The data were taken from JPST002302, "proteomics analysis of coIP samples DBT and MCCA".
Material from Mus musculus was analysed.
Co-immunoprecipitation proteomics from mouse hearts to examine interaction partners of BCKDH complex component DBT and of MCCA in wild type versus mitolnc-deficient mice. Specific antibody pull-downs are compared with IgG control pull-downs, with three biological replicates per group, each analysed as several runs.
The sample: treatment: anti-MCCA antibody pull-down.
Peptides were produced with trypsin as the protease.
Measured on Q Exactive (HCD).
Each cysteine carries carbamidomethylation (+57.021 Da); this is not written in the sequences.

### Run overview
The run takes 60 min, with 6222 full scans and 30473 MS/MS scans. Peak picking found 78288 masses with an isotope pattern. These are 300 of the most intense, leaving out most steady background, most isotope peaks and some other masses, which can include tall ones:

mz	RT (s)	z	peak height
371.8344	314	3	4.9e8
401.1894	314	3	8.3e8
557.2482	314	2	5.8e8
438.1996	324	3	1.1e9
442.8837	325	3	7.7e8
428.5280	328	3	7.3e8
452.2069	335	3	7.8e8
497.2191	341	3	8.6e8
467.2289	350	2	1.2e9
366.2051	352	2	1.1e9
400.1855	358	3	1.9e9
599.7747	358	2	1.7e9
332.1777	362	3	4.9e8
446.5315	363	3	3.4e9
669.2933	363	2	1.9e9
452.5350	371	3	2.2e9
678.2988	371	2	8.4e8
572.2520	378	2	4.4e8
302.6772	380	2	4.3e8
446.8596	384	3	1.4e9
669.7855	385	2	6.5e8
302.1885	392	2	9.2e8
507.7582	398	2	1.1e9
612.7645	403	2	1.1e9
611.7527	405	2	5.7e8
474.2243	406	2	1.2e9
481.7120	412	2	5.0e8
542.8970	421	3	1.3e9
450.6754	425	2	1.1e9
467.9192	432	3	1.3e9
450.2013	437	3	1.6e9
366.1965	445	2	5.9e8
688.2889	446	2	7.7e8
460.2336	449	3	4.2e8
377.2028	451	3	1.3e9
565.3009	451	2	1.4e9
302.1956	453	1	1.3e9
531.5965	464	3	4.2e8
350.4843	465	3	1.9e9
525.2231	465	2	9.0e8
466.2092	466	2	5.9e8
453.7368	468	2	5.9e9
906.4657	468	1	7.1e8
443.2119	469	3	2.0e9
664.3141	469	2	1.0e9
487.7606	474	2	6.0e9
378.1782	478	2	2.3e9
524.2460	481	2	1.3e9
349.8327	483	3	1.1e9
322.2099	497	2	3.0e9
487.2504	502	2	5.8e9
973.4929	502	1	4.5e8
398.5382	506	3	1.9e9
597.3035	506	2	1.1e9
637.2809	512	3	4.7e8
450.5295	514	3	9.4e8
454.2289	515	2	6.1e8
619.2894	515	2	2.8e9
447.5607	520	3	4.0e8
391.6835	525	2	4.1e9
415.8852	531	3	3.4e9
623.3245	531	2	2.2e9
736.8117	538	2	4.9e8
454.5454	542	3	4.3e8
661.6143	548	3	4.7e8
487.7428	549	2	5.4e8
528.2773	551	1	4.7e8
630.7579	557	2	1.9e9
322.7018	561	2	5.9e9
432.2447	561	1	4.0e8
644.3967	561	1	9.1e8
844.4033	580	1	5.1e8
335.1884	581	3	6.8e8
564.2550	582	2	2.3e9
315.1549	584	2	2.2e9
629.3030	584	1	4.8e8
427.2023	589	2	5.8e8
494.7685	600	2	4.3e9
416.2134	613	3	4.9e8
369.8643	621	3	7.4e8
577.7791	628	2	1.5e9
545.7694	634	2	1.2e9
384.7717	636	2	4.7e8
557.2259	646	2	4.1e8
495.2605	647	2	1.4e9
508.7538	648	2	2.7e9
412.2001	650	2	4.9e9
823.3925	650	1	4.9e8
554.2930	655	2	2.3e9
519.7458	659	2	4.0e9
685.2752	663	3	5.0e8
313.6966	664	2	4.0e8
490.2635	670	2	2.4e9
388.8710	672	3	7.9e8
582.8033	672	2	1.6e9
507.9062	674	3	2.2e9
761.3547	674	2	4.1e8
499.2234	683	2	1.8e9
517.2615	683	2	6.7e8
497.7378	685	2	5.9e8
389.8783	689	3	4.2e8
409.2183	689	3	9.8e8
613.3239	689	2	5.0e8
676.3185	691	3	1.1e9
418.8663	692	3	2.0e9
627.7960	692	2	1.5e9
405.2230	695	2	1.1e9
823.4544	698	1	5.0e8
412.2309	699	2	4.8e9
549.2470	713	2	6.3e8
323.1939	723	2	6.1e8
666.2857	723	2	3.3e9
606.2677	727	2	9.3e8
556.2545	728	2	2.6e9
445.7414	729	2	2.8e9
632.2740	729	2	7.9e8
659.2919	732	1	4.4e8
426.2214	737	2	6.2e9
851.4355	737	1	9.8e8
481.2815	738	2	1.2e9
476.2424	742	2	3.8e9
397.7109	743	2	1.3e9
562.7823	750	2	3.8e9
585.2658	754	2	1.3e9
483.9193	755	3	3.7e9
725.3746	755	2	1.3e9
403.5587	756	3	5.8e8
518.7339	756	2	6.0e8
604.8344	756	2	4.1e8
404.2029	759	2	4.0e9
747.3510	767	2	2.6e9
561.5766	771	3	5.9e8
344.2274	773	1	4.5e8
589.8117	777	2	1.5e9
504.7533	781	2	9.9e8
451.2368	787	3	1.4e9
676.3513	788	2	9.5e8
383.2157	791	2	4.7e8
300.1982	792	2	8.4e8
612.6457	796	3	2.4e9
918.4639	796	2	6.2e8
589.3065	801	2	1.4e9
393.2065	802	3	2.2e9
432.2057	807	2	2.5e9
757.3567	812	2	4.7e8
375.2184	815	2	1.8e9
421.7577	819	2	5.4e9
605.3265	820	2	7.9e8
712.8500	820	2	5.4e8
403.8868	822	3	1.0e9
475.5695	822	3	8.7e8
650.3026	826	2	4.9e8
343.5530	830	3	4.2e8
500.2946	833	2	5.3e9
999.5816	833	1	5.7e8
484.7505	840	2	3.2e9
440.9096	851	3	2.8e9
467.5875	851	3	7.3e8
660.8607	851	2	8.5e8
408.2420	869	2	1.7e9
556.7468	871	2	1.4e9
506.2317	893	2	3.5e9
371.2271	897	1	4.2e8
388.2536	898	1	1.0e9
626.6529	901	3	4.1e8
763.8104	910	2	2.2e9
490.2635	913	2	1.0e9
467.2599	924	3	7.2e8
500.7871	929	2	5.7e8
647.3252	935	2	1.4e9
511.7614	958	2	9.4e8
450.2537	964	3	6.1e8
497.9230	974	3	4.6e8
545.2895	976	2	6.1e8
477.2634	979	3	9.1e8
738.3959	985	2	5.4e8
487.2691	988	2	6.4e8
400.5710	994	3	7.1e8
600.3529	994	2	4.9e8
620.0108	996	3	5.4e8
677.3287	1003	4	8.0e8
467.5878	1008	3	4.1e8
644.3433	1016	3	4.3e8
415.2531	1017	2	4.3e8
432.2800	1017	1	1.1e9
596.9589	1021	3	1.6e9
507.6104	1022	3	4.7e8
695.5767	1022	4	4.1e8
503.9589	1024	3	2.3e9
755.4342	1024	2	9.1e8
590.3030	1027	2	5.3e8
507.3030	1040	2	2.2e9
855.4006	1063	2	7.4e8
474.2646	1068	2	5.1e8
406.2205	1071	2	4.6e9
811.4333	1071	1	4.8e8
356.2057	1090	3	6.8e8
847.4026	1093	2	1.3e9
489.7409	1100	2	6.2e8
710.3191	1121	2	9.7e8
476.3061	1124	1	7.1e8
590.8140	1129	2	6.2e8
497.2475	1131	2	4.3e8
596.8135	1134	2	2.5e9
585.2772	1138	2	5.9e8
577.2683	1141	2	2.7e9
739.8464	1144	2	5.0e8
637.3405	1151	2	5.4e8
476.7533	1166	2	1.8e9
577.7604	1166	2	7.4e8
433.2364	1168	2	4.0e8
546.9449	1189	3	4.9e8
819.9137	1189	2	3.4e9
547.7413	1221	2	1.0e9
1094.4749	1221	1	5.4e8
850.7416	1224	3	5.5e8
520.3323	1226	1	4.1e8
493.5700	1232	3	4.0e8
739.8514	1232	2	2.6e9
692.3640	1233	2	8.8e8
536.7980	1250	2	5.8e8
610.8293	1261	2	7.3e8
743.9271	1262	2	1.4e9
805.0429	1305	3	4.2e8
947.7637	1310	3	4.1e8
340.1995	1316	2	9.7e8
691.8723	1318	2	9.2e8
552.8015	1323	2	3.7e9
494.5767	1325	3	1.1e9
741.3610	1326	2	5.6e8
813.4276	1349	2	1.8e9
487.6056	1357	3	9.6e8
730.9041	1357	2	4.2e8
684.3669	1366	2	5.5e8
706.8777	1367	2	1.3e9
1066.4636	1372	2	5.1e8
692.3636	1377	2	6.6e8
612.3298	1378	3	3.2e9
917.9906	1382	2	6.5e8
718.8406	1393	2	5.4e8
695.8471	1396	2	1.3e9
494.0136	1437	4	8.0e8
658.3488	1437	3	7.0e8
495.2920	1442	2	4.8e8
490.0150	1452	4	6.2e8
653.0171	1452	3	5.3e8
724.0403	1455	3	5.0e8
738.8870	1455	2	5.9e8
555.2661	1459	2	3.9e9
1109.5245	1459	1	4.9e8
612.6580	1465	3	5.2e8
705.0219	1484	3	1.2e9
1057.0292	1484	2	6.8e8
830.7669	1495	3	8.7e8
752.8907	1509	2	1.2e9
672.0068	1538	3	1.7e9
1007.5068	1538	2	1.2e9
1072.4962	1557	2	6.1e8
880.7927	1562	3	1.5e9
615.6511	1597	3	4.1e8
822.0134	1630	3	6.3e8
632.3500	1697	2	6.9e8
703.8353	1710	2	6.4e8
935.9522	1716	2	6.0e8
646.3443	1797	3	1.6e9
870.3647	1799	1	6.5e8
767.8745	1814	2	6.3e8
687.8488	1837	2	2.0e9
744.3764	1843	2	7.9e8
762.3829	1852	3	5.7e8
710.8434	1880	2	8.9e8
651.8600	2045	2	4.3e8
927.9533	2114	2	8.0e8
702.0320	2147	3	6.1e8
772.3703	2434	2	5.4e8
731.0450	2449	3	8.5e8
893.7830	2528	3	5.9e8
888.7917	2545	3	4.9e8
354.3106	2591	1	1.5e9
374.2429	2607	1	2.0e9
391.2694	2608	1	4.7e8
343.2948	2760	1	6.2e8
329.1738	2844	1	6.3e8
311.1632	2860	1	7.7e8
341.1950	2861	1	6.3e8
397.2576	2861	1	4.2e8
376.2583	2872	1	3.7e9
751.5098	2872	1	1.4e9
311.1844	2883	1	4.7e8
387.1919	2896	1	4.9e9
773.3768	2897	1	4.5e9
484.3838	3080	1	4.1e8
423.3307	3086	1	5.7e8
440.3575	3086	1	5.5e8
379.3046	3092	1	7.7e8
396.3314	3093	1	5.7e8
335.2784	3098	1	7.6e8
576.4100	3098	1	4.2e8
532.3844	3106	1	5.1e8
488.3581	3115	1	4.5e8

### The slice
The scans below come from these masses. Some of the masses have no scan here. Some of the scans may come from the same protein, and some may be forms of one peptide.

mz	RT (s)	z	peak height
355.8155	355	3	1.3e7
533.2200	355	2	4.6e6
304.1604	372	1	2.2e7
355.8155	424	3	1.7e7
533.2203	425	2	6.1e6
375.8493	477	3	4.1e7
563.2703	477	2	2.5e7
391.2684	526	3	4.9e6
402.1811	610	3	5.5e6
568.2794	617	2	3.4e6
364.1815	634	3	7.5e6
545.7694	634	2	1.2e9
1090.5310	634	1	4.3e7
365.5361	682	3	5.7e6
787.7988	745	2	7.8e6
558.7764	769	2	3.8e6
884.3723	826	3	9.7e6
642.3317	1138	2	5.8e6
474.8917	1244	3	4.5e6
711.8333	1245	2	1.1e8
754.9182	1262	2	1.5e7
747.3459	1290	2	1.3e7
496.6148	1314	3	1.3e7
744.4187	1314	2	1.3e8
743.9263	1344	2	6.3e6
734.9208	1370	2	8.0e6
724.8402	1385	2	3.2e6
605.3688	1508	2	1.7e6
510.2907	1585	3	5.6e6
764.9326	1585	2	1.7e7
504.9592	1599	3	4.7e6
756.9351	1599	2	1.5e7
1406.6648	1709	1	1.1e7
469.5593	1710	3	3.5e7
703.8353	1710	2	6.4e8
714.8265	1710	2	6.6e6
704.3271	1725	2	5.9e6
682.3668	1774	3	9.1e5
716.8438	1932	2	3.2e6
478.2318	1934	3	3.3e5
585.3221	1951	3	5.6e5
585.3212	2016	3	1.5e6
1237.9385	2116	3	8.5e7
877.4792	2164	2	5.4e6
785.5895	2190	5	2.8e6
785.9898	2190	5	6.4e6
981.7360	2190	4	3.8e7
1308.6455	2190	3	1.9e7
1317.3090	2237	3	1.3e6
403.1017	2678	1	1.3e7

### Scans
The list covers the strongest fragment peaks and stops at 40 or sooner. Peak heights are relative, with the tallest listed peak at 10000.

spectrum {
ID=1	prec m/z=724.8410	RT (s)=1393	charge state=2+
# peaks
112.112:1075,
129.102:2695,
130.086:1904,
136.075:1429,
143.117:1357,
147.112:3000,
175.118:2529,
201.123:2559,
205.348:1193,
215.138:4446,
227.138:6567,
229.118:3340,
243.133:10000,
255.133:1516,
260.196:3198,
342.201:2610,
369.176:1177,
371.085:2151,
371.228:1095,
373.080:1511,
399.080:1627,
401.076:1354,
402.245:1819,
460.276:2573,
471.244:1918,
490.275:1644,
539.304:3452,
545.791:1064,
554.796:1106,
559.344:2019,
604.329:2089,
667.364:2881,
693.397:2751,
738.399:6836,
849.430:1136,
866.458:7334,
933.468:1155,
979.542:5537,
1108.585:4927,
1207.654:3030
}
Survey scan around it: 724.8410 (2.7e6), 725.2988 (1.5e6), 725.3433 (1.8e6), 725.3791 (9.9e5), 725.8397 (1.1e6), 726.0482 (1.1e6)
Identified fragments: y1 +K 147.112; y2 +I 260.196; y4 +AE 460.276; y5 +V 559.344; y8 +DCV 933.468; b2 +[+26.0157]-DL 255.133; b3 +N 369.176; y1-H2O 129.102; y1-NH3 130.086; y3-H2O 371.228; a2 227.138
Top hit: [+26.0157]-DLNM[+15.9949]DCVVAEIK (prob. 0.80); else another sequence or form (prob. 0.20)

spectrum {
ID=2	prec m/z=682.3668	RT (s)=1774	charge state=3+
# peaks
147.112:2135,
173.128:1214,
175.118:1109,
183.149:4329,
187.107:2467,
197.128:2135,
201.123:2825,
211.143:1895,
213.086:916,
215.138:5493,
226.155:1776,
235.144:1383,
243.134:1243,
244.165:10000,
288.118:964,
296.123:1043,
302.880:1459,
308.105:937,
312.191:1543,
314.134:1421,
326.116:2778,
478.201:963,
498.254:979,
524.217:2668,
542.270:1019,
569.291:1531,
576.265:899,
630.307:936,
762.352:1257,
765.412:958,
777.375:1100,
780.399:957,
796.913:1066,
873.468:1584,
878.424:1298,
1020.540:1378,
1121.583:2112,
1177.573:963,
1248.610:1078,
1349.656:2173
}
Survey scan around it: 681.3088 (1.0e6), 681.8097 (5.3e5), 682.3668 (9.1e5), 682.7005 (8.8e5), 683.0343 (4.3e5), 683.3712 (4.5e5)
Identified fragments: y1 +K 147.112; y2 +P 244.165; y8 873.468; y9 +F 1020.540; y10 +T 1121.583; y15++ 796.913; b2 +EL 243.134; y2-H2O 226.155; y4-H2O++ 235.144; a2 215.138; a3 312.191; TAD internal 288.118; PLTAD internal 498.254; PLTADA internal 569.291
Top hit: ELPLTADALTFAEVSKDPK (prob. 0.90)
Source protein: Plakophilin-3 (Pkp3, Q9QY23)

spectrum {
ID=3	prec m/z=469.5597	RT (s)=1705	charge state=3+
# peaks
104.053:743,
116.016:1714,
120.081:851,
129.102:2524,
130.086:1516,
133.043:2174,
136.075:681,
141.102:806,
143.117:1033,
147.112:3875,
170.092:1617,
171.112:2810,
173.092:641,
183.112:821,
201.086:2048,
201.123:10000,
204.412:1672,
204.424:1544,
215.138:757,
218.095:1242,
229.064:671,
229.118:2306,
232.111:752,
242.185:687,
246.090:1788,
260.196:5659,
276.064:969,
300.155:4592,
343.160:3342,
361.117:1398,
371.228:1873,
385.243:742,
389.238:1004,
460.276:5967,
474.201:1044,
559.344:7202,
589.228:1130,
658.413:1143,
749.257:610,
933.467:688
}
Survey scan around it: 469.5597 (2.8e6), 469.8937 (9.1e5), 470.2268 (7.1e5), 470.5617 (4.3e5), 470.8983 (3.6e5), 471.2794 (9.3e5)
Identified fragments: y1 +K 147.112; y2 +I 260.196; y3 +E 389.238; y4 +A 460.276; y5 +V 559.344; y6 +V 658.413; y8 +DC 933.467; b2 +DL 229.118; b3 +N 343.160; b4 +M 474.201; b5 +D 589.228; b6 +C 749.257; y1-H2O 129.102; y1-NH3 130.086; y2-H2O 242.185; y3-H2O 371.228; a2 201.123; VA-CO internal 143.117; VA internal 171.112; AE-CO internal 173.092; AE internal 201.086; NM-CO internal 218.095; NM internal 246.090; DC internal 276.064; VAE internal 300.155; NMD internal 361.117; imm M 104.053; imm C(cam) 133.043
Top hit: DLNMDCVVAEIK (prob. 0.99)

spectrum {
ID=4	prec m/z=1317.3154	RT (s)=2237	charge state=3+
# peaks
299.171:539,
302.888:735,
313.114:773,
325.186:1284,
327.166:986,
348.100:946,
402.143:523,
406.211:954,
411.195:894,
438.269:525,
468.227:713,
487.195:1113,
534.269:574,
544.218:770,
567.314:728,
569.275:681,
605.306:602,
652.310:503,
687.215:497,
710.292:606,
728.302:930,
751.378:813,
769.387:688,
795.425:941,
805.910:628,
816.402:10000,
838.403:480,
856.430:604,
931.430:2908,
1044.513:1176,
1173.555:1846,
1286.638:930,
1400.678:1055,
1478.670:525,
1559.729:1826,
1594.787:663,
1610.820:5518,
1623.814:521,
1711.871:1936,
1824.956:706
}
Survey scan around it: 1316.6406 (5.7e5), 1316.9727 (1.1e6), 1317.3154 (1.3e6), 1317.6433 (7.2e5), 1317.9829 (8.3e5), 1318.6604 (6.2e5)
Identified fragments: y3 +CVK 406.211; y4 +Q 534.269; y5 +A 605.306; y7 +PN 816.402; y8 +D 931.430; y9 +I 1044.513; y10 +E 1173.555; y11 +L 1286.638; y12 +N 1400.678; y14 +PL 1610.820; y14++ 805.910; y15 +T 1711.871; y15++ 856.430; y16 +L 1824.956; b4 327.166; b5 +C 487.195; b6 +G 544.218; b8 +PS 728.302; b8-H2O 710.292; b15-H2O 1478.670; a4 299.171; PLN internal 325.186; CGPS internal 402.143; PNAQ internal 411.195; PLNL internal 438.269; PPCI internal 468.227; PLNLE internal 567.314; PPCIT internal 569.275; PSPPCI internal 652.310
Top hit: [+26.0157]-SGGVCGPSPPCITTVSVNESLLTPLNLEIDPNAQCVK (prob. 0.35); else another sequence or form (prob. 0.65)

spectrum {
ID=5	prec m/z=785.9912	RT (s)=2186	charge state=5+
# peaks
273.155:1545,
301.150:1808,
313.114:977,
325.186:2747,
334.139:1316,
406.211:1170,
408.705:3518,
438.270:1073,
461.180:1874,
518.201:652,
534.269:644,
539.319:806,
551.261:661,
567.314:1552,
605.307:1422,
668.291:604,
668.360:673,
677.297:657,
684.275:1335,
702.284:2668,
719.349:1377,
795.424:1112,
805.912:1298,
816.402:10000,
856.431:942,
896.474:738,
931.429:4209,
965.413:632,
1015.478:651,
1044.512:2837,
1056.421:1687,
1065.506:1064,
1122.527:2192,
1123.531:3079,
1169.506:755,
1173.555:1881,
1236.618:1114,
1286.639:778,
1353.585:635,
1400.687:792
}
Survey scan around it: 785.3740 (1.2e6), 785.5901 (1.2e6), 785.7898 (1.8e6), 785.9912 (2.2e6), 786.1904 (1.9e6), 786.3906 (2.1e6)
Identified fragments: y3 +CVK 406.211; y4 +Q 534.269; y5 +A 605.307; y6 +N 719.349; y7 +P 816.402; y7++ 408.705; y8 +D 931.429; y9 +I 1044.512; y10 +E 1173.555; y11 +L 1286.639; y12 +N 1400.687; y14++ +PL 805.912; y15++ +T 856.431; b4 301.150; b5 +C 461.180; b6 +G 518.201; b8 +PS 702.284; b11 +PPC 1056.421; b12 +I 1169.506; b8-H2O 684.275; b14-H2O 1353.585; a4 273.155; PLN internal 325.186; PLNL internal 438.270; PLNLE internal 567.314
Top hit: SGGVCGPSPPCITTVSVNESLLTPLNLEIDPNAQCVK via the M+2 peak (prob. 0.95)

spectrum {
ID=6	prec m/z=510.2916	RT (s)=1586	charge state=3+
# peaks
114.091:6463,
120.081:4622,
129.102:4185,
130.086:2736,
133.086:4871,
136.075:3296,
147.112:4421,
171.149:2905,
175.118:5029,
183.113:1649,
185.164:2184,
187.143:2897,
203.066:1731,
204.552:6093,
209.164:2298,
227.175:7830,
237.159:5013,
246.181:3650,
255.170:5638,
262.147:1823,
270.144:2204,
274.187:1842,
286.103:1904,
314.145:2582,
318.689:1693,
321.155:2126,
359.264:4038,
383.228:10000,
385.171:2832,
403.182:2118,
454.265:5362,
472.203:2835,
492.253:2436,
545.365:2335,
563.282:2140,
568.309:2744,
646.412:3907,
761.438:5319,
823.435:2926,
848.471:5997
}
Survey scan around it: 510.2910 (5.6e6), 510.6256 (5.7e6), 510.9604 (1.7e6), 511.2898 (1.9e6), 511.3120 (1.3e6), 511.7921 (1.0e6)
Identified fragments: y1 +K 147.112; y2 +V 246.181; y3 +I 359.264; y5 +SV 545.365; y6 +T 646.412; y7 +D 761.438; y8 +S 848.471; b2 +[+42.0106]-VL 255.170; b3 +Q 383.228; b4 +A 454.265; b5 +N 568.309; y1-H2O 129.102; y1-NH3 130.086; b2-H2O 237.159; a1 114.091; a2 227.175; SD internal 203.066; QAN internal 314.145; DTSV internal 403.182
Top hit: [+42.0106]-VLQANISDTSVIVK (prob. 0.90)

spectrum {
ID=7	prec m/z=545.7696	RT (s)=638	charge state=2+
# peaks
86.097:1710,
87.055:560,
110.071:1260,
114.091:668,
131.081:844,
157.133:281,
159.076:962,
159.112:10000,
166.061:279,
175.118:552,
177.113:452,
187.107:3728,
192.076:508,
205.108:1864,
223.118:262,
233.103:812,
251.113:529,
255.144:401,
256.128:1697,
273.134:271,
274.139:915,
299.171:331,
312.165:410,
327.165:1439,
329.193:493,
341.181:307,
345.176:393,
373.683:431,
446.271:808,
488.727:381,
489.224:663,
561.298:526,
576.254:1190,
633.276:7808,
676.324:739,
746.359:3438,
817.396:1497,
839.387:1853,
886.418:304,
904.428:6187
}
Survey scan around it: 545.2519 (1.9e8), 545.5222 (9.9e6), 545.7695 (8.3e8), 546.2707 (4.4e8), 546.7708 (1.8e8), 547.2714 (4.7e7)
Identified fragments: y1 +R 175.118; y3 +GP 329.193; y4 +C 489.224; y5 +S 576.254; y6 +G 633.276; y7 +L 746.359; y7++ 373.683; y8 +A 817.396; y9 +S 904.428; b2 +SV 187.107; b3 +S 274.139; b4 +A 345.176; y2-NH3 255.144; y3-NH3 312.165; y9-H2O 886.418; b3-H2O 256.128; b4-H2O 327.165; a2 159.112; SA-CO internal 131.081; SA internal 159.076; imm L/I 86.097
Top hit: SVSALGSCGPR (prob. 0.99)

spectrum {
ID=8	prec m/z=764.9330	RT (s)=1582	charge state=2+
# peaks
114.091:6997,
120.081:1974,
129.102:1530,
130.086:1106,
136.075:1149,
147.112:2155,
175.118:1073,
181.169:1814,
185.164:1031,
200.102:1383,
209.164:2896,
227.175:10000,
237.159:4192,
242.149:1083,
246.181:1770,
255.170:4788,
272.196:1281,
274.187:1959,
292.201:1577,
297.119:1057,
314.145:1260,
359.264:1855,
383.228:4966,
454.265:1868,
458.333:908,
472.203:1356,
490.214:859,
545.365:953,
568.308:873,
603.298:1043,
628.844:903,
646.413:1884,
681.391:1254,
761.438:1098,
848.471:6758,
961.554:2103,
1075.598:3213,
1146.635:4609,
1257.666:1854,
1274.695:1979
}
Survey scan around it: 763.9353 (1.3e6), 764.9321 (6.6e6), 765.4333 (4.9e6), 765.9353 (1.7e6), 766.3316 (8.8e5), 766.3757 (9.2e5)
The same neutral mass as scan 6, in a different charge state and at about the same time. Shared peaks include scan 6's b5, y1, y2, y3, y5, y6, y7 and y8.
Identified fragments: y1 +K 147.112; y2 +V 246.181; y3 +I 359.264; y4 +V 458.333; y5 +S 545.365; y6 +T 646.413; y7 +D 761.438; y8 +S 848.471; y9 +I 961.554; y10 +N 1075.598; y11 +A 1146.635; y12 +Q 1274.695; b2 +[+42.0106]-VL 255.170; b3 +Q 383.228; b4 +A 454.265; b5 +N 568.308; b6 +I 681.391; y1-H2O 129.102; y1-NH3 130.086; y12-NH3 1257.666; y12-H2O++ 628.844; b2-H2O 237.159; a1 114.091; a2 227.175; QA internal 200.102; LQ internal 242.149; QAN internal 314.145
Top hit: [+42.0106]-VLQANISDTSVIVK (prob. 0.85); else another sequence or form (prob. 0.15)

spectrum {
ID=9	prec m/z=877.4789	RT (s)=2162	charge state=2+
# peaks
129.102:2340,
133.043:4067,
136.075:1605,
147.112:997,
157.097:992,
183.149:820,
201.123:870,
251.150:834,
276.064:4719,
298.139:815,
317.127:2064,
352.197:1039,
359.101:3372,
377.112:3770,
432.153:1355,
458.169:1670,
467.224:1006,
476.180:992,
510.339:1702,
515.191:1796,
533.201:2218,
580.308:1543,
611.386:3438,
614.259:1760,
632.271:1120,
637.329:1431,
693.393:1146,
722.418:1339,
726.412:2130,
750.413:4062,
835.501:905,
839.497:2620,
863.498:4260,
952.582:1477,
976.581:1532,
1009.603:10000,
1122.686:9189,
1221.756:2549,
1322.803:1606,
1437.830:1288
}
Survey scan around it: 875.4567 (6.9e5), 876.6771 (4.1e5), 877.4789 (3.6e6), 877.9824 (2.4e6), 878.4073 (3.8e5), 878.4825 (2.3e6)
Identified fragments: no assignments
Top hit: not identified

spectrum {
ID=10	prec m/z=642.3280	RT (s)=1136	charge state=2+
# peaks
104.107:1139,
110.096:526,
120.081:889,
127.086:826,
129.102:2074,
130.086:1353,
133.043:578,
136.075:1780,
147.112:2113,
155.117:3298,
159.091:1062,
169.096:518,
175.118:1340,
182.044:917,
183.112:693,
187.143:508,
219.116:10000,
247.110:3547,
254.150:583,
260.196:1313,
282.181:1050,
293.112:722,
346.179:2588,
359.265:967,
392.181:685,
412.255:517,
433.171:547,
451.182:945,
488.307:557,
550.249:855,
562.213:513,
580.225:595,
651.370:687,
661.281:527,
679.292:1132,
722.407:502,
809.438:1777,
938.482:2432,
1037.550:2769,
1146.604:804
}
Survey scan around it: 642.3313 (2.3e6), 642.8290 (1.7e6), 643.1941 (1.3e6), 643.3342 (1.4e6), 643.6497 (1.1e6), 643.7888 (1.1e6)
Identified fragments: no assignments
Top hit: unidentified

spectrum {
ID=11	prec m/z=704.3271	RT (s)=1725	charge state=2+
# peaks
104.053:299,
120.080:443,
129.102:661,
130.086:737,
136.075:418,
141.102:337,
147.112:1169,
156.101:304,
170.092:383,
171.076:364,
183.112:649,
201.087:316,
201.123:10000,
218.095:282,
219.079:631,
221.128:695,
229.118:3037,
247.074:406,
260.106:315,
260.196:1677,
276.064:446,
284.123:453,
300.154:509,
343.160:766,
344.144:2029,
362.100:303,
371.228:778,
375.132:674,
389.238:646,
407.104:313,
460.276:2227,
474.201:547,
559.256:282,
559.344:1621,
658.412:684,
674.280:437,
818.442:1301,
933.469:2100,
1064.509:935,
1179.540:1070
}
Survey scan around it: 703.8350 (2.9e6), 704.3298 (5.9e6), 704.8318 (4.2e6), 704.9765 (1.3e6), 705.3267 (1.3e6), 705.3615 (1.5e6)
Relative to scan 3, the neutral mass is about 0.98 Da heavier. The peaks in common include that scan's b2, y1, y2, y3, y4, y5, y6 and y8. Moved by the same mass: scan 3's b3 to 344.144.
Identified fragments: y1 +K 147.112; y2 +I 260.196; y3 +E 389.238; y4 +A 460.276; y5 +V 559.344; y6 +V 658.412; y7 +C 818.442; y8 +D 933.469; y9 +M 1064.509; y10 +N[+0.9840] 1179.540; b2 +DL 229.118; b3 +N[+0.9840] 344.144; y1-H2O 129.102; y1-NH3 130.086; y3-H2O 371.228; a2 201.123; AE internal 201.087; N[+0.9840]M-CO internal 219.079; N[+0.9840]M internal 247.074; CV internal 260.106; DC internal 276.064; VAE internal 300.154; N[+0.9840]MD internal 362.100; DCV internal 375.132; MDC internal 407.104; DCVV internal 474.201; imm M 104.053
Top hit: DLN[+0.9840]MDCVVAEIK (prob. 0.98)

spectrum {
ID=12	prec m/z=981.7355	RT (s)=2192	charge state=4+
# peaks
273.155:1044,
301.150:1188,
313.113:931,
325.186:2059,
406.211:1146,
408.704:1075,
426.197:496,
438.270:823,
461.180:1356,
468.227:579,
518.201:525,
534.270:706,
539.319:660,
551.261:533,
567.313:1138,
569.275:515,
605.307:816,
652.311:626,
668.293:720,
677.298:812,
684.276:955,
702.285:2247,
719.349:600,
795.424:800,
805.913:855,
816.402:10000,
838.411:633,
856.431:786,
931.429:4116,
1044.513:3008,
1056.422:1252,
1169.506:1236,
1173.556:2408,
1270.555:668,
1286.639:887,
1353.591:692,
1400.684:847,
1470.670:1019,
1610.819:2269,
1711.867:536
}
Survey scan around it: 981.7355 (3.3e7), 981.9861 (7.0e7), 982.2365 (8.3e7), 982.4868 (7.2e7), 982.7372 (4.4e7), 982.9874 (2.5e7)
Identified fragments: y3 +CVK 406.211; y4 +Q 534.270; y5 +A 605.307; y6 +N 719.349; y7 +P 816.402; y7++ 408.704; y8 +D 931.429; y9 +I 1044.513; y10 +E 1173.556; y11 +L 1286.639; y12 +N 1400.684; y14 +PL 1610.819; y14++ 805.913; y15 +T 1711.867; y15++ 856.431; b4 301.150; b5 +C 461.180; b6 +G 518.201; b8 +PS 702.285; b11 +PPC 1056.422; b12 +I 1169.506; b13 +T 1270.555; b15 +TV 1470.670; b8-H2O 684.276; b14-H2O 1353.591; a4 273.155; PLN internal 325.186; PLNL internal 438.270; PPCI internal 468.227; PLNLE internal 567.313; PPCIT internal 569.275; PSPPCI internal 652.311
Top hit: SGGVCGPSPPCITTVSVNESLLTPLNLEIDPNAQCVK (prob. 0.99)

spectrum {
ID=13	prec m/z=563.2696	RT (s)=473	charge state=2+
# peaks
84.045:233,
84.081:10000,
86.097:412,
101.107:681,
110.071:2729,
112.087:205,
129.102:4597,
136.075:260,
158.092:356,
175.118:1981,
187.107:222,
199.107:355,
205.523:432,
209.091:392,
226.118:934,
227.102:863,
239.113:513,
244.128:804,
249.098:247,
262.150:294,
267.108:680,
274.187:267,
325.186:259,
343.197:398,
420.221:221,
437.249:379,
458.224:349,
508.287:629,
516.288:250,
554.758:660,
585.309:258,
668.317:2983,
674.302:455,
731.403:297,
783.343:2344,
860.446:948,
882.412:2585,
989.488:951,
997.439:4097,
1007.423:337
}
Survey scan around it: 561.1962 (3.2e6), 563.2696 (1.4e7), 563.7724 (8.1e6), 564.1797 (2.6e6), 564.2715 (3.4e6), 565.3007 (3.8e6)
Identified fragments: y1 +R 175.118; y2 +V 274.187; y3 +Y 437.249; y4 +A 508.287; y5 +C 668.317; y6 +D 783.343; y7 +V 882.412; y8 +D 997.439; b2 +KD 244.128; b3 +V 343.197; b4 +D 458.224; y1-NH3 158.092; y3-NH3 420.221; b2-H2O 226.118; b2-NH3 227.102; b3-H2O 325.186; a1 101.107; precursor-NH3++ 554.758; imm K-NH3 84.081; imm R-NH3 112.087; imm Y 136.075
Top hit: KDVDCAYVR (prob. 0.99)

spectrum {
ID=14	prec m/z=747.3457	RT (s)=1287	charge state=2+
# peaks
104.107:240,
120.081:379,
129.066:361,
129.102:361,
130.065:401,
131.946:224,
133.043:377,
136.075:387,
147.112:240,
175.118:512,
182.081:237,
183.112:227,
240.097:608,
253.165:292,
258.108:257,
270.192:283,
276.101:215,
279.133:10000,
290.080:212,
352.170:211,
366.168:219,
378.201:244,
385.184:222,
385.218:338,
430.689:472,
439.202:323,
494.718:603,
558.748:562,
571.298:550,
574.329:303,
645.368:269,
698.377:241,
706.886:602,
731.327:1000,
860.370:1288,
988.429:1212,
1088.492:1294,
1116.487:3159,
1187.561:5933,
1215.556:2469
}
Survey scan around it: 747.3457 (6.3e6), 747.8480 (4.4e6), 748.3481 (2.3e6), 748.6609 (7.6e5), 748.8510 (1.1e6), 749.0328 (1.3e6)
Identified fragments: y1 +Y 182.081; y2 +P 279.133; y3 +V 378.201; b2 +IR 270.192; b3 +D 385.218; b4 +W 571.298; b5 +C 731.327; b5++ 366.168; b6 +E 860.370; b6++ 430.689; b7 +Q 988.429; b7++ 494.718; b8 +Q 1116.487; b8++ 558.748; b9 +V 1215.556; b2-NH3 253.165; a8 1088.492; a9 1187.561; EQ-H2O internal 240.097; EQ internal 258.108; CE internal 290.080; imm C(cam) 133.043; imm Y 136.075
Top hit: IRDWCEQQVPY (prob. 0.99)

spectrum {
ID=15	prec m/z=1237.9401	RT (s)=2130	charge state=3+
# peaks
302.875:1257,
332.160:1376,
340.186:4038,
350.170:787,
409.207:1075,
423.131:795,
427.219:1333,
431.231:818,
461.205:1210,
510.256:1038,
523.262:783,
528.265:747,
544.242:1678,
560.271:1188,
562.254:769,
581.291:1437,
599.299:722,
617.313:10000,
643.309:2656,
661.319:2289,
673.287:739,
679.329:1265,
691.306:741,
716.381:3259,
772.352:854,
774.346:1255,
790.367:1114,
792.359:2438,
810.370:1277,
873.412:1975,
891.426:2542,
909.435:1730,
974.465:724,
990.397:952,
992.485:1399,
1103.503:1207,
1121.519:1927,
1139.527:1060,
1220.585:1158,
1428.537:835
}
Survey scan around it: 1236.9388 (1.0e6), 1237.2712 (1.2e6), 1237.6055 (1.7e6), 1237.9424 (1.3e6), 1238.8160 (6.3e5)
Identified fragments: y8++ 528.265; y13-NH3++ 792.359; y14-H2O++ 873.412
Top hit: PIPNQSESTYYEVALKQYGNSTWNDIHICRK (prob. 0.20); else LSEMSVTLMRDPSM[+15.9949]SPLGAATLTPSSTCPSLIEGR via the M+3 peak (prob. 0.10); else LSEMSVTLM[+15.9949]RDPSMSPLGAATLTPSSTCPSLIEGR via the M+3 peak (prob. 0.10); else another sequence or form (prob. 0.60)

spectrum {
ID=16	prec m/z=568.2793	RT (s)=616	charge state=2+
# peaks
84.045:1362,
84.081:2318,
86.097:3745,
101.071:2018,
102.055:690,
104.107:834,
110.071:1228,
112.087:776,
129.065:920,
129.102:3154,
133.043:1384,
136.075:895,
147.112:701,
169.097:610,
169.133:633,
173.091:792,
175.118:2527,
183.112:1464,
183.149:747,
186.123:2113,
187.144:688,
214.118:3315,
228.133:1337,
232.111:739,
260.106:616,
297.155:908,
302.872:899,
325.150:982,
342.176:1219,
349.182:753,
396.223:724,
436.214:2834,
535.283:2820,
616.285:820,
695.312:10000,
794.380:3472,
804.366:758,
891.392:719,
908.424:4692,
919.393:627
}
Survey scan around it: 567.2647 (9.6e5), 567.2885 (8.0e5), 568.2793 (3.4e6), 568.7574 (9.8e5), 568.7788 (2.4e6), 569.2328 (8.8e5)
Identified fragments: y1 +R 175.118; y3 +SS 349.182; y4 +S 436.214; y5 +V 535.283; y6 +C 695.312; y7 +V 794.380; y8 +N 908.424; b2 +GA 129.065; b3 +V 228.133; b4 +N 342.176; y8-NH3 891.392; b4-NH3 325.150; a2 101.071; VN-CO internal 186.123; VN internal 214.118; VC-CO internal 232.111; VC internal 260.106; imm R-NH3 112.087; imm C(cam) 133.043
Top hit: GAVNVCVSSSR (prob. 0.99)

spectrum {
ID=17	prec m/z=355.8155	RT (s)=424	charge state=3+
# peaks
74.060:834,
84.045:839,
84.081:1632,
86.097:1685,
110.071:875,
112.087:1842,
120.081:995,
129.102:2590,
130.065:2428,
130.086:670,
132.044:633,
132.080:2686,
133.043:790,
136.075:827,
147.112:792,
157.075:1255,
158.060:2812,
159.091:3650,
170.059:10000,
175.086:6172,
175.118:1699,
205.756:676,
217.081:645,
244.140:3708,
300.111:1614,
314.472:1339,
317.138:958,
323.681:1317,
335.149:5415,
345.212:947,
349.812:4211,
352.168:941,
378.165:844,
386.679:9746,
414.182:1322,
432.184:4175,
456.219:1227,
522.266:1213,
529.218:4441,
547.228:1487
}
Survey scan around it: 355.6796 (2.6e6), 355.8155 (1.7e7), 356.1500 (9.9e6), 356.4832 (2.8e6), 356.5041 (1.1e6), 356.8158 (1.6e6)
Identified fragments: y1 +R 175.118; y2 +C 335.149; y4 +PD 547.228; y5++ +R 352.168; y6++ +C 432.184; y2-H2O 317.138; y3-NH3++ 217.081; y4-H2O 529.218; a1 175.086; precursor-H2O+++ 349.812; imm R-NH3 112.087; imm C(cam) 133.043; imm W 159.091
Top hit: W[+15.9949]CRPDCR (prob. 0.90)

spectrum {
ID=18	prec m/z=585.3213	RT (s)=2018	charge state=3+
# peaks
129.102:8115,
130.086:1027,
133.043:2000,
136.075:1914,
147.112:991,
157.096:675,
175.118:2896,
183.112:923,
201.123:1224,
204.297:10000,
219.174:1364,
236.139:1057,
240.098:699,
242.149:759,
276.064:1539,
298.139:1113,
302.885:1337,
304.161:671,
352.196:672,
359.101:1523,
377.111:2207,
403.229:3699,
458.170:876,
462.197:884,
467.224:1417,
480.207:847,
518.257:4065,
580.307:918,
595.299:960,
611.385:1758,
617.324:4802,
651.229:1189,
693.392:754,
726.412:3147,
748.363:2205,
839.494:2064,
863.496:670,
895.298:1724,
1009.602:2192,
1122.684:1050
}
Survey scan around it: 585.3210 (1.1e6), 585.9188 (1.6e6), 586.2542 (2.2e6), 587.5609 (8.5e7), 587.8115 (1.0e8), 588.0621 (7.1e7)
Identified fragments: no assignments
Top hit: no peptide assigned

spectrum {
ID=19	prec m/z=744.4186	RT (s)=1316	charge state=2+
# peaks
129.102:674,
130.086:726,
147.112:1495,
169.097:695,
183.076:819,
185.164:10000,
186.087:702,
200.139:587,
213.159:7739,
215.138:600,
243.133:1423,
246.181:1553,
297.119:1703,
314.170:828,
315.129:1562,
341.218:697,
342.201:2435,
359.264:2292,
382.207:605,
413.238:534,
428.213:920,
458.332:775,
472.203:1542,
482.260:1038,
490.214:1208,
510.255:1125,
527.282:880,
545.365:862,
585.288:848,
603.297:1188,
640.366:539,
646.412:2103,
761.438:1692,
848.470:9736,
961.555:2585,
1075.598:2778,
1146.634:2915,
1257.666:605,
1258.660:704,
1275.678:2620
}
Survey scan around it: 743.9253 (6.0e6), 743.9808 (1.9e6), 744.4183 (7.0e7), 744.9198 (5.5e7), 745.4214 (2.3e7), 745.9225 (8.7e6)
Relative to scan 8, the neutral mass is about 41.03 Da lighter. The peaks in common include that scan's y4, y5, y6, y7, y8, y9, y10 and y11. Shifted by that mass: scan 8's b3 to 342.201, b4 to 413.238, b5 to 527.282, b6 to 640.366.
Identified fragments: y1 +K 147.112; y2 +V 246.181; y3 +I 359.264; y4 +V 458.332; y5 +S 545.365; y6 +T 646.412; y7 +D 761.438; y8 +S 848.470; y9 +I 961.555; y10 +N 1075.598; y11 +A 1146.634; y12 +Q[+0.9840] 1275.678; b2 +VL 213.159; b3 +Q[+0.9840] 342.201; b4 +A 413.238; b5 +N 527.282; b6 +I 640.366; y1-H2O 129.102; y1-NH3 130.086; y12-H2O 1257.666; y12-NH3 1258.660; b5-NH3 510.255; a2 185.164; AN internal 186.087; LQ[+0.9840]-CO internal 215.138; LQ[+0.9840] internal 243.133; LQ[+0.9840]A internal 314.170; Q[+0.9840]AN internal 315.129; LQ[+0.9840]AN internal 428.213
Top hit: VLQ[+0.9840]ANISDTSVIVK (prob. 0.99)

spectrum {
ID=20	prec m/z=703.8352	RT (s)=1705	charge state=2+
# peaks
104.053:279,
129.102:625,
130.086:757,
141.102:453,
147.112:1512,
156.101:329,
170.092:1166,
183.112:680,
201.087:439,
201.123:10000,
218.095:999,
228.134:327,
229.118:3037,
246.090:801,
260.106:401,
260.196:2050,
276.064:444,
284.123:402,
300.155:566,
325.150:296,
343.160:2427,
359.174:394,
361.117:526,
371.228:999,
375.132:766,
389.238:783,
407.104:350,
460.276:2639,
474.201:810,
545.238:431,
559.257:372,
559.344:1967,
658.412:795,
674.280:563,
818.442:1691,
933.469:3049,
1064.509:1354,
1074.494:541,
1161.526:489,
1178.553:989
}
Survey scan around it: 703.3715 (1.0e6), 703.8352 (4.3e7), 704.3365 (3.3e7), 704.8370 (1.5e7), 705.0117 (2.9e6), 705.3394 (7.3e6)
Same neutral mass as scan 3, in a different charge state and at about the same time. The peaks in common include that scan's b4, y1, y2, y3, y4, y5, y6 and y8.
Identified fragments: y1 +K 147.112; y2 +I 260.196; y3 +E 389.238; y4 +A 460.276; y5 +V 559.344; y6 +V 658.412; y7 +C 818.442; y8 +D 933.469; y9 +M 1064.509; y10 +N 1178.553; b2 +DL 229.118; b3 +N 343.160; b4 +M 474.201; y1-H2O 129.102; y1-NH3 130.086; y3-H2O 371.228; y10-NH3 1161.526; b3-H2O 325.150; a2 201.123; AE internal 201.087; NM-CO internal 218.095; LN internal 228.134; NM internal 246.090; CV internal 260.106; DC internal 276.064; VAE internal 300.155; LNM internal 359.174; NMD internal 361.117; DCV internal 375.132; MDC internal 407.104; imm M 104.053
Top hit: DLNMDCVVAEIK (prob. 0.99)

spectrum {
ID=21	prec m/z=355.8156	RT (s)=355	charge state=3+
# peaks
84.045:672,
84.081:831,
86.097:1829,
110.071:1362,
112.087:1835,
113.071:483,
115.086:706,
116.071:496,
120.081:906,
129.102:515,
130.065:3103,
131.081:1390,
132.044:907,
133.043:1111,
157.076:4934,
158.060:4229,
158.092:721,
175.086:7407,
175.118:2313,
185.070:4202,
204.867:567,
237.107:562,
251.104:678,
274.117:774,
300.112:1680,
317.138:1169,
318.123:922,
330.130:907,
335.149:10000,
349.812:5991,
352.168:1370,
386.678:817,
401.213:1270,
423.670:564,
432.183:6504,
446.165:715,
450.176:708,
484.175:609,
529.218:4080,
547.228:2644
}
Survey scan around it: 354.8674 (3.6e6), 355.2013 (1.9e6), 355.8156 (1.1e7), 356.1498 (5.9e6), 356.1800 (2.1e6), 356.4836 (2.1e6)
Same precursor as scan 17. Shared peaks include that scan's y1, y2, y4, y5++ and y6++.
Identified fragments: y1 +R 175.118; y2 +C 335.149; y3 +D 450.176; y4 +P 547.228; y4++ 274.117; y5++ +R 352.168; y6++ +C 432.183; b6++ 446.165; y1-NH3 158.092; y2-H2O 317.138; y2-NH3 318.123; y4-H2O 529.218; y6-NH3++ 423.670; b3-H2O++ 251.104; a1 175.086; precursor-H2O+++ 349.812; imm R-NH3 112.087; imm C(cam) 133.043
Top hit: W[+15.9949]CRPDCR (prob. 0.90)

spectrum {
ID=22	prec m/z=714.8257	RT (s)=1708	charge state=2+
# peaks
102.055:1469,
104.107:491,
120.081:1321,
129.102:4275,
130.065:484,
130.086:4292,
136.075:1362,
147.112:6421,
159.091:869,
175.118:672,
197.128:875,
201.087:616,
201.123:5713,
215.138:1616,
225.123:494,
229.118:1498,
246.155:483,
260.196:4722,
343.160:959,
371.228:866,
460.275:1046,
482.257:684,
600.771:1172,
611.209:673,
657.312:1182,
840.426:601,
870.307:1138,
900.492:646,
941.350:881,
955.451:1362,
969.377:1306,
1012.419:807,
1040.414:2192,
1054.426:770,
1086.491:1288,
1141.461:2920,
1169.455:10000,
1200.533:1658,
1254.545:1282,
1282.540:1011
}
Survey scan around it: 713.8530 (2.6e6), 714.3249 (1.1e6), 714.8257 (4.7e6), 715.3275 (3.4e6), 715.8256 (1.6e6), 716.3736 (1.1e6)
Compared with scan 3, the neutral mass is about 21.98 Da heavier. Shared peaks include that scan's b2, b3, y1, y2 and y4. Shifted by that mass: that scan's b5 to 611.209, y8 to 955.451.
Identified fragments: y1 +K 147.112; y2 +I 260.196; y4 +AE 460.275; y8 955.451; y9 +M 1086.491; y10 +N 1200.533; y10++ 600.771; y11++ +L 657.312; b2 +DL 229.118; b3 +N 343.160; b5 +MD[+21.9819] 611.209; b7 +CV 870.307; b8 +V 969.377; b9 +A 1040.414; b10 +E 1169.455; b11 +I 1282.540; y1-H2O 129.102; y1-NH3 130.086; y3-H2O 371.228; a2 201.123; a9 1012.419; a10 1141.461; a11 1254.545; AE internal 201.087; imm E 102.055
Top hit: DLNMDCVVAEIK and a sodium ion in place of a proton (+21.982 Da), position not fixed by the fragments (prob. 0.90)

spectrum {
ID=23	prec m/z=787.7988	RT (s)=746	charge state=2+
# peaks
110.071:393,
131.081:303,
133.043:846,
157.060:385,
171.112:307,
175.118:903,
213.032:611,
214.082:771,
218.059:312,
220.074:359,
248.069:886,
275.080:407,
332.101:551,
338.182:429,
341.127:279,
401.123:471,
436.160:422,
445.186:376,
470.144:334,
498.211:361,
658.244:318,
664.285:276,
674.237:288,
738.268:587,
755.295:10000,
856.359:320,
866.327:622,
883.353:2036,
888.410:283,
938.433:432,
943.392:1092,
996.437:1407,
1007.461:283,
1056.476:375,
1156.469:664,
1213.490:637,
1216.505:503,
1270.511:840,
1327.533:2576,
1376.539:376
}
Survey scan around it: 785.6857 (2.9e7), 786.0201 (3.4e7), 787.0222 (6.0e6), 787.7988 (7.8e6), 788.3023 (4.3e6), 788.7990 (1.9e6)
Identified fragments: y1 +R 175.118; y2 +Y 338.182; y3 +C 498.211; y4 +C 658.244; y5 +P 755.295; y6 +Q 883.353; y7 +L 996.437; y8 +C 1156.469; y9 +G 1213.490; y10 +G 1270.511; y11 +G 1327.533; b2 +SC 248.069; y5-NH3 738.268; y6-NH3 866.327; b5-H2O 401.123; b7-H2O 674.237; a2 220.074; CG internal 218.059; CGG internal 275.080; CGGG internal 332.101; imm C(cam) 133.043
Top hit: SCGGGCLQPCCYR (prob. 0.99)

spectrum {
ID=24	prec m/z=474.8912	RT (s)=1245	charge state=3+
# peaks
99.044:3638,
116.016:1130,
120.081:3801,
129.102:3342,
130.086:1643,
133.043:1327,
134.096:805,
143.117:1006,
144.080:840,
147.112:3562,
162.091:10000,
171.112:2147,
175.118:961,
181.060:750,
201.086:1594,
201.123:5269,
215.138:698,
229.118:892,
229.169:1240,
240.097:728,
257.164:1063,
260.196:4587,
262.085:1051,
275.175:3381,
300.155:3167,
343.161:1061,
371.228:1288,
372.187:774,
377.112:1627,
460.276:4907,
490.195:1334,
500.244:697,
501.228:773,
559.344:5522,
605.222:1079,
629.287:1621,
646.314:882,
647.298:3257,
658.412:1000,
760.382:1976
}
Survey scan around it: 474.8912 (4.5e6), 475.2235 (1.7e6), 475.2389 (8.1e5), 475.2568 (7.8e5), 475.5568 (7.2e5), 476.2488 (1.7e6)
Compared with scan 3, this peptide measures about 15.99 Da heavier. Recurring here: that scan's b2, b3, y1, y2, y4, y5 and y6. Shifted by that mass: scan 3's b4 to 490.195, b5 to 605.222.
Identified fragments: y1 +K 147.112; y2 +I 260.196; y4 +AE 460.276; y5 +V 559.344; y6 +V 658.412; b2 +DL 229.118; b3 +N 343.161; b4 +M[+15.9949] 490.195; b5 +D 605.222; y1-H2O 129.102; y1-NH3 130.086; y3-H2O 371.228; a2 201.123; VAE internal 300.155; NM[+15.9949]D internal 377.112; imm C(cam) 133.043
Top hit: DLNM[+15.9949]DCVVAEIK (prob. 0.99)

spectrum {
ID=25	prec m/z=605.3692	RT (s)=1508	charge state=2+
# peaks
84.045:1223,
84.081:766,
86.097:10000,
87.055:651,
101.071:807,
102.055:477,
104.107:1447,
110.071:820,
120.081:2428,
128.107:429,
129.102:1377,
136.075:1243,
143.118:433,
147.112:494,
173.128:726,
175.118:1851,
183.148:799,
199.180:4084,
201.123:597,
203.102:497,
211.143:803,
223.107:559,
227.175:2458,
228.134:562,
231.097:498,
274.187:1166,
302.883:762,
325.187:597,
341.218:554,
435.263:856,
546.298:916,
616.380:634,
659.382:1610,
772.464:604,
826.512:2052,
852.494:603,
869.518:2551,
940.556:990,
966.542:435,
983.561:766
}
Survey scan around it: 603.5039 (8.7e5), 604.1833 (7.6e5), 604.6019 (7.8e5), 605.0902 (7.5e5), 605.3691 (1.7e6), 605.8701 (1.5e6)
Identified fragments: y1 +R 175.118; y2 +V 274.187; y4 +DR[+0.9840] 546.298; y5 +L 659.382; y6 +L 772.464; y7 +P 869.518; y7++ 435.263; y8 +N 983.561; b2 +IL 227.175; b3 +N 341.218; y7-NH3 852.494; y8-NH3 966.542; a2 199.180; PL-CO internal 183.148; PL internal 211.143; LN internal 228.134; LNP internal 325.187; imm L/I 86.097; imm N 87.055
Top hit: ILNPLLDR[+0.9840]VR (prob. 0.90)
Source protein: Plakophilin-3 (Pkp3, Q9QY23)

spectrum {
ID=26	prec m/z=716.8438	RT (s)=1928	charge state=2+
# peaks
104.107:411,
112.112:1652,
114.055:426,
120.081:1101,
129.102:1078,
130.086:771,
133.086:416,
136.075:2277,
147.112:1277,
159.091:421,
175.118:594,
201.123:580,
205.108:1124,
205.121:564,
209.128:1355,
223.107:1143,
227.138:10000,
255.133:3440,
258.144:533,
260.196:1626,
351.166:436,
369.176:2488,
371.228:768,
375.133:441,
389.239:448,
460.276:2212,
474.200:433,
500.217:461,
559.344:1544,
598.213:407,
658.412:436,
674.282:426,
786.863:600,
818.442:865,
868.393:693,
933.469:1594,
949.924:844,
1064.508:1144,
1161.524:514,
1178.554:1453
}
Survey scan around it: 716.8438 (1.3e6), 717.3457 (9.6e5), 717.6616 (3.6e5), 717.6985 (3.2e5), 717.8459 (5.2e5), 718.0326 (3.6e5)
Compared with scan 3, the neutral mass is about 26.02 Da heavier. The peaks in common include scan 3's y1, y2, y3, y4, y5, y6 and y8. Moved by the same mass: scan 3's b2 to 255.133, b3 to 369.176, b4 to 500.217.
Identified fragments: y1 +K 147.112; y2 +I 260.196; y3 +E 389.239; y4 +A 460.276; y5 +V 559.344; y6 +V 658.412; y7 +C 818.442; y8 +D 933.469; y9 +M 1064.508; y10 +N 1178.554; b2 +[+26.0157]-DL 255.133; b3 +N 369.176; b4 +M 500.217; y1-H2O 129.102; y1-NH3 130.086; y3-H2O 371.228; y10-NH3 1161.524; b3-H2O 351.166; b5-NH3 598.213; a1 114.055; a2 227.138; DCV internal 375.133; LNMD internal 474.200
Top hit: [+26.0157]-DLNMDCVVAEIK (prob. 0.85); else another sequence or form (prob. 0.15)

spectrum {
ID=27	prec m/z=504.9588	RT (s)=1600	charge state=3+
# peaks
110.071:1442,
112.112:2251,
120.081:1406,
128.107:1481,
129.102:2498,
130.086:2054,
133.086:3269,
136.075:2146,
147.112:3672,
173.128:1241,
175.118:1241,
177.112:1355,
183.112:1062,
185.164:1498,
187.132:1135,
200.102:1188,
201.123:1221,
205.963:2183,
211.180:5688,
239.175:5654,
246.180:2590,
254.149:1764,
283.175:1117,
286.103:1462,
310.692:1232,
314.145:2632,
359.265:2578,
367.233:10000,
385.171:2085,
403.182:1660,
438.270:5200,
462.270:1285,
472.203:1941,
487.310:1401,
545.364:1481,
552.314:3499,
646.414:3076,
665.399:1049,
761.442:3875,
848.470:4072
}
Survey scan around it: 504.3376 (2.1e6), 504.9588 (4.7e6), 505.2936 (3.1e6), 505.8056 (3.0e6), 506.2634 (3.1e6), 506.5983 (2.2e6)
Relative to scan 8, this peptide measures about 16.00 Da lighter. Shared peaks include that scan's y1, y2, y3, y5, y6, y7 and y8. Shifted by that mass: scan 8's b2 to 239.175, b3 to 367.233, b4 to 438.270, b5 to 552.314, b6 to 665.399.
Identified fragments: y1 +K 147.112; y2 +V 246.180; y3 +I 359.265; y5 +SV 545.364; y6 +T 646.414; y7 +D 761.442; y8 +S 848.470; b2 +[+26.0157]-VL 239.175; b3 +Q 367.233; b4 +A 438.270; b5 +N 552.314; b6 +I 665.399; y1-H2O 129.102; y1-NH3 130.086; a2 211.180; IS-CO internal 173.128; IS-H2O internal 183.112; QA internal 200.102; IS internal 201.123; QAN internal 314.145; DTSV internal 403.182
Top hit: [+26.0157]-VLQANISDTSVIVK (prob. 0.90)

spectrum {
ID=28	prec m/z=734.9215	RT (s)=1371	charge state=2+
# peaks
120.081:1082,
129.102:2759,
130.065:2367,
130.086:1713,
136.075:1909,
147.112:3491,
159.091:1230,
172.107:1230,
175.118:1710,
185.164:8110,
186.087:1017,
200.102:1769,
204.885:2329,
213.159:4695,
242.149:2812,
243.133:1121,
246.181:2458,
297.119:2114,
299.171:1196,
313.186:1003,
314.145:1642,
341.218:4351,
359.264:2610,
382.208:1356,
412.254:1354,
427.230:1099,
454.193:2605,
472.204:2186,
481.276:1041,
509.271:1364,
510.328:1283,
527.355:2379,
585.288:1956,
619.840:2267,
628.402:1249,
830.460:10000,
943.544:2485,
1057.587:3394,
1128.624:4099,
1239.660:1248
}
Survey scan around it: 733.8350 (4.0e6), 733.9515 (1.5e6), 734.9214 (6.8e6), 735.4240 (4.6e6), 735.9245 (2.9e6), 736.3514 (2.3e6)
Against scan 19, the neutral mass is about 18.99 Da lighter. Shared peaks include scan 19's b2, y1, y2 and y3.
Identified fragments: y1 +K 147.112; y2 +V 246.181; y3 +I 359.264; y5 +S[-18.0106]V 527.355; y6 +T 628.402; y8 +SD 830.460; y9 +I 943.544; y10 +N 1057.587; y11 +A 1128.624; b2 +VL 213.159; b3 +Q 341.218; b4 +A 412.254; y1-H2O 129.102; y1-NH3 130.086; y5-NH3 510.328; y12-NH3 1239.660; y12-H2O++ 619.840; b5-NH3 509.271; a2 185.164; QA-CO internal 172.107; AN internal 186.087; QA internal 200.102; LQ internal 242.149; ANI internal 299.171; LQA internal 313.186; QAN internal 314.145; LQAN internal 427.230
Top hit: VLQANISDTS[-18.0106]VIVK (prob. 0.80); else VLQANISDT[-18.0106]SVIVK (prob. 0.05); else another sequence or form (prob. 0.15)

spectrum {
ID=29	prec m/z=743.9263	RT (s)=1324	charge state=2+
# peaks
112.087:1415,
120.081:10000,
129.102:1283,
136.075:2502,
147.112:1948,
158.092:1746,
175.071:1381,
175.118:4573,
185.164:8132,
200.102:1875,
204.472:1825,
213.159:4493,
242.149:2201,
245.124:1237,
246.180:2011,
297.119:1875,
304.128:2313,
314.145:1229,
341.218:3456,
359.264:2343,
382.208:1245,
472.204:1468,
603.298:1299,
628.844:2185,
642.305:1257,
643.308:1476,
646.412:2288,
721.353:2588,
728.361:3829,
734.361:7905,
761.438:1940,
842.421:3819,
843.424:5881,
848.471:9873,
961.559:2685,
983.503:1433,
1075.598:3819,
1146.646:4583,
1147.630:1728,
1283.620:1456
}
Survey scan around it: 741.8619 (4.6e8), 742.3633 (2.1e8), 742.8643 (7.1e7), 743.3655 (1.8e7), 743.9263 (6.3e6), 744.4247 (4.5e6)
Relative to scan 19, this peptide measures about 0.98 Da lighter. The peaks in common include scan 19's y1, y2, y3, y6, y7, y8, y9 and y10. Shifted by that mass: scan 19's b3 to 341.218.
Identified fragments: y1 +K 147.112; y2 +V 246.180; y3 +I 359.264; y6 +TSV 646.412; y7 +D 761.438; y8 +S 848.471; y9 +I 961.559; y10 +N 1075.598; b2 +VL 213.159; b3 +Q 341.218; y1-H2O 129.102; y12-H2O++ 628.844; a2 185.164; QA internal 200.102; LQ internal 242.149; QAN internal 314.145
Top hit: VLQANISDTSVIVK (prob. 0.99)

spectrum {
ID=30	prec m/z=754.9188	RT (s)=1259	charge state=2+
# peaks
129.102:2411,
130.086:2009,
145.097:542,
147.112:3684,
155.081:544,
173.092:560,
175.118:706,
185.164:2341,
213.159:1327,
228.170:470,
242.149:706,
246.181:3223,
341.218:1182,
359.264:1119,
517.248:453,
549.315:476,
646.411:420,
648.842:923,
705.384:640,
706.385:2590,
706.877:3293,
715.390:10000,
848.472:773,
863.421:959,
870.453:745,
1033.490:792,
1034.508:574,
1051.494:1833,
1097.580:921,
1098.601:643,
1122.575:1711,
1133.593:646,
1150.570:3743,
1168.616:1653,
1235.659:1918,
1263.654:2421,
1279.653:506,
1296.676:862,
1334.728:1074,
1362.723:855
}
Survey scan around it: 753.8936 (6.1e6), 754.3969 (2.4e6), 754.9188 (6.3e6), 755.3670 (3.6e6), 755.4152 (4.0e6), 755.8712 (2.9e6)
Relative to scan 29, the neutral mass is about 21.99 Da heavier. The peaks in common include scan 29's b2, b3, y1, y2, y3 and y6. Moved by the same mass: scan 29's y8 to 870.453, y10 to 1097.580.
Identified fragments: y1 +K 147.112; y2 +V 246.181; y3 +I 359.264; y6 +TSV 646.411; y8 +SD[+21.9819] 870.453; y10 +NI 1097.580; y11 +A 1168.616; y12 +Q 1296.676; y12++ 648.842; y13++ +L 705.384; b2 +VL 213.159; b3 +Q 341.218; b8 863.421; b10 +TS 1051.494; b11 +V 1150.570; b12 +I 1263.654; b13 +V 1362.723; y1-H2O 129.102; y1-NH3 130.086; y2-H2O 228.170; y12-NH3 1279.653; b10-H2O 1033.490; a2 185.164; a11 1122.575; a12 1235.659; a13 1334.728; LQ internal 242.149
Top hit: VLQANISDTSVIVK with a sodium ion in place of a proton (+21.982 Da); the site is not settled (prob. 0.90)

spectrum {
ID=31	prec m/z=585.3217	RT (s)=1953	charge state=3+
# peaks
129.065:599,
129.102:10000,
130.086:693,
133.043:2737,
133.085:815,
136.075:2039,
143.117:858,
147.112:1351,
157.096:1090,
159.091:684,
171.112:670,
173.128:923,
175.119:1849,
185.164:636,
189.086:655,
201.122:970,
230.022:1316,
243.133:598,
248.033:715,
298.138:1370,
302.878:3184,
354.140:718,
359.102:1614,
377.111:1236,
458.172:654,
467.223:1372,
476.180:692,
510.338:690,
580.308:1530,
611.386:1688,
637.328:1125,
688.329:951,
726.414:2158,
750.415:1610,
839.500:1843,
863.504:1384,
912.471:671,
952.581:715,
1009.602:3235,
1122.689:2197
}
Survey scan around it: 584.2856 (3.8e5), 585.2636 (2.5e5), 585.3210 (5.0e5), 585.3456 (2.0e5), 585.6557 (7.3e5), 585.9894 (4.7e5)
Identified fragments: no assignments
Top hit: unidentified

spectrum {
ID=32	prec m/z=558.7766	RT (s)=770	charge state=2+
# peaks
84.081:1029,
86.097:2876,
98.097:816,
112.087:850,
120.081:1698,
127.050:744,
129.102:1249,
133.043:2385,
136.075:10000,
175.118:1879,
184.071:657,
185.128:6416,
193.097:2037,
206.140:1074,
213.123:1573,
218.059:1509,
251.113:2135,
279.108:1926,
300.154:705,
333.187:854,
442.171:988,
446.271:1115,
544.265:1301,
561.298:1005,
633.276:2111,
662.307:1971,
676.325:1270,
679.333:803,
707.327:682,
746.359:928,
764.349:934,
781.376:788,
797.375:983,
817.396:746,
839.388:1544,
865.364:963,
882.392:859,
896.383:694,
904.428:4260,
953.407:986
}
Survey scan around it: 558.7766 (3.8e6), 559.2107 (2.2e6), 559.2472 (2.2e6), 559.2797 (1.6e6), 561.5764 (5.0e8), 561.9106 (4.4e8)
Against scan 7, this peptide measures about 26.01 Da heavier. Shared peaks include scan 7's y1, y6, y7, y8 and y9. Moved by the same mass: scan 7's b2 to 213.123, b3 to 300.154.
Identified fragments: y1 +R 175.118; y6 633.276; y7 +L 746.359; y8 +A 817.396; y9 +S 904.428; b2 +[+26.0157]-SV 213.123; b3 +S 300.154; a2 185.128; imm L/I 86.097; imm R-NH3 112.087; imm C(cam) 133.043
Top hit: [+26.0157]-SVSALGSCGPR (prob. 0.70); else another sequence or form (prob. 0.30)

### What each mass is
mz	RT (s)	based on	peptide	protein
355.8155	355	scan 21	W[+15.9949]CRPDCR	-
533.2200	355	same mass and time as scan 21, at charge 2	W[+15.9949]CRPDCR	-
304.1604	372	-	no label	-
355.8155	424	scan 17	W[+15.9949]CRPDCR	-
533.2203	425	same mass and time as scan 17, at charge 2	W[+15.9949]CRPDCR	-
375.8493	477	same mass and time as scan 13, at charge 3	KDVDCAYVR	-
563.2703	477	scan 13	KDVDCAYVR	-
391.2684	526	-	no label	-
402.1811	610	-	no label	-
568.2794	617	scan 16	GAVNVCVSSSR	-
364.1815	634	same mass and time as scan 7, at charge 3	SVSALGSCGPR	-
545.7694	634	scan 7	SVSALGSCGPR	-
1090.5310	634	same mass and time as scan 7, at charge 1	SVSALGSCGPR	-
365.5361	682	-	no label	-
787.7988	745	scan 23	SCGGGCLQPCCYR	-
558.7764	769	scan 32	[+26.0157]-SVSALGSCGPR (uncertain)	-
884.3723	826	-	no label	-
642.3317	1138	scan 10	no label	-
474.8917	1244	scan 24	DLNM[+15.9949]DCVVAEIK	-
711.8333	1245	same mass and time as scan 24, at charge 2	DLNM[+15.9949]DCVVAEIK	-
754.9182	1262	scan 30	VLQANISDTSVIVK, carrying a sodium ion in place of a proton (+21.982 Da) at an undetermined site	-
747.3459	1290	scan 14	IRDWCEQQVPY	-
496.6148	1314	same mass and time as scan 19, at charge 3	VLQ[+0.9840]ANISDTSVIVK	-
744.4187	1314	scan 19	VLQ[+0.9840]ANISDTSVIVK	-
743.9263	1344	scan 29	VLQANISDTSVIVK	-
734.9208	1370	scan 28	VLQANISDTS[-18.0106]VIVK (site uncertain)	-
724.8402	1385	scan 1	[+26.0157]-DLNM[+15.9949]DCVVAEIK (uncertain)	-
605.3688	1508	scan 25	ILNPLLDR[+0.9840]VR	Pkp3
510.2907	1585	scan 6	[+42.0106]-VLQANISDTSVIVK	-
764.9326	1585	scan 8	[+42.0106]-VLQANISDTSVIVK	-
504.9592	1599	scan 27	[+26.0157]-VLQANISDTSVIVK	-
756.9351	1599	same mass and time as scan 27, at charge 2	[+26.0157]-VLQANISDTSVIVK	-
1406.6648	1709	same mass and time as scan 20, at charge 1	DLNMDCVVAEIK	-
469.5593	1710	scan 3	DLNMDCVVAEIK	-
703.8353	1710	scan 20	DLNMDCVVAEIK	-
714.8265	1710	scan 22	DLNMDCVVAEIK with a sodium ion in place of a proton (+21.982 Da); the site is not settled	-
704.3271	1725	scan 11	DLN[+0.9840]MDCVVAEIK	-
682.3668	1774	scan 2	ELPLTADALTFAEVSKDPK	Pkp3
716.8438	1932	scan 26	[+26.0157]-DLNMDCVVAEIK	-
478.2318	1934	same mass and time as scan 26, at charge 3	[+26.0157]-DLNMDCVVAEIK	-
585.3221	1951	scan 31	no label	-
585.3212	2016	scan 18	no label	-
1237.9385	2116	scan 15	PIPNQSESTYYEVALKQYGNSTWNDIHICRK (only a guess)	-
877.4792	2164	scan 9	no label	-
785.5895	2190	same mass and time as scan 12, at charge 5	SGGVCGPSPPCITTVSVNESLLTPLNLEIDPNAQCVK	-
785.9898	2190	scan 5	SGGVCGPSPPCITTVSVNESLLTPLNLEIDPNAQCVK via the M+2 peak	-
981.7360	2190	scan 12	SGGVCGPSPPCITTVSVNESLLTPLNLEIDPNAQCVK	-
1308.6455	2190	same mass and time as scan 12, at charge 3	SGGVCGPSPPCITTVSVNESLLTPLNLEIDPNAQCVK	-
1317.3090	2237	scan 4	[+26.0157]-SGGVCGPSPPCITTVSVNESLLTPLNLEIDPNAQCVK (only a guess)	-
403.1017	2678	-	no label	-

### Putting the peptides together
- Scans 2 and 25: 2 peptides of Plakophilin-3 (Pkp3, Q9QY23). These scans cover residues 579-597 and 656-665 of its 797 residues.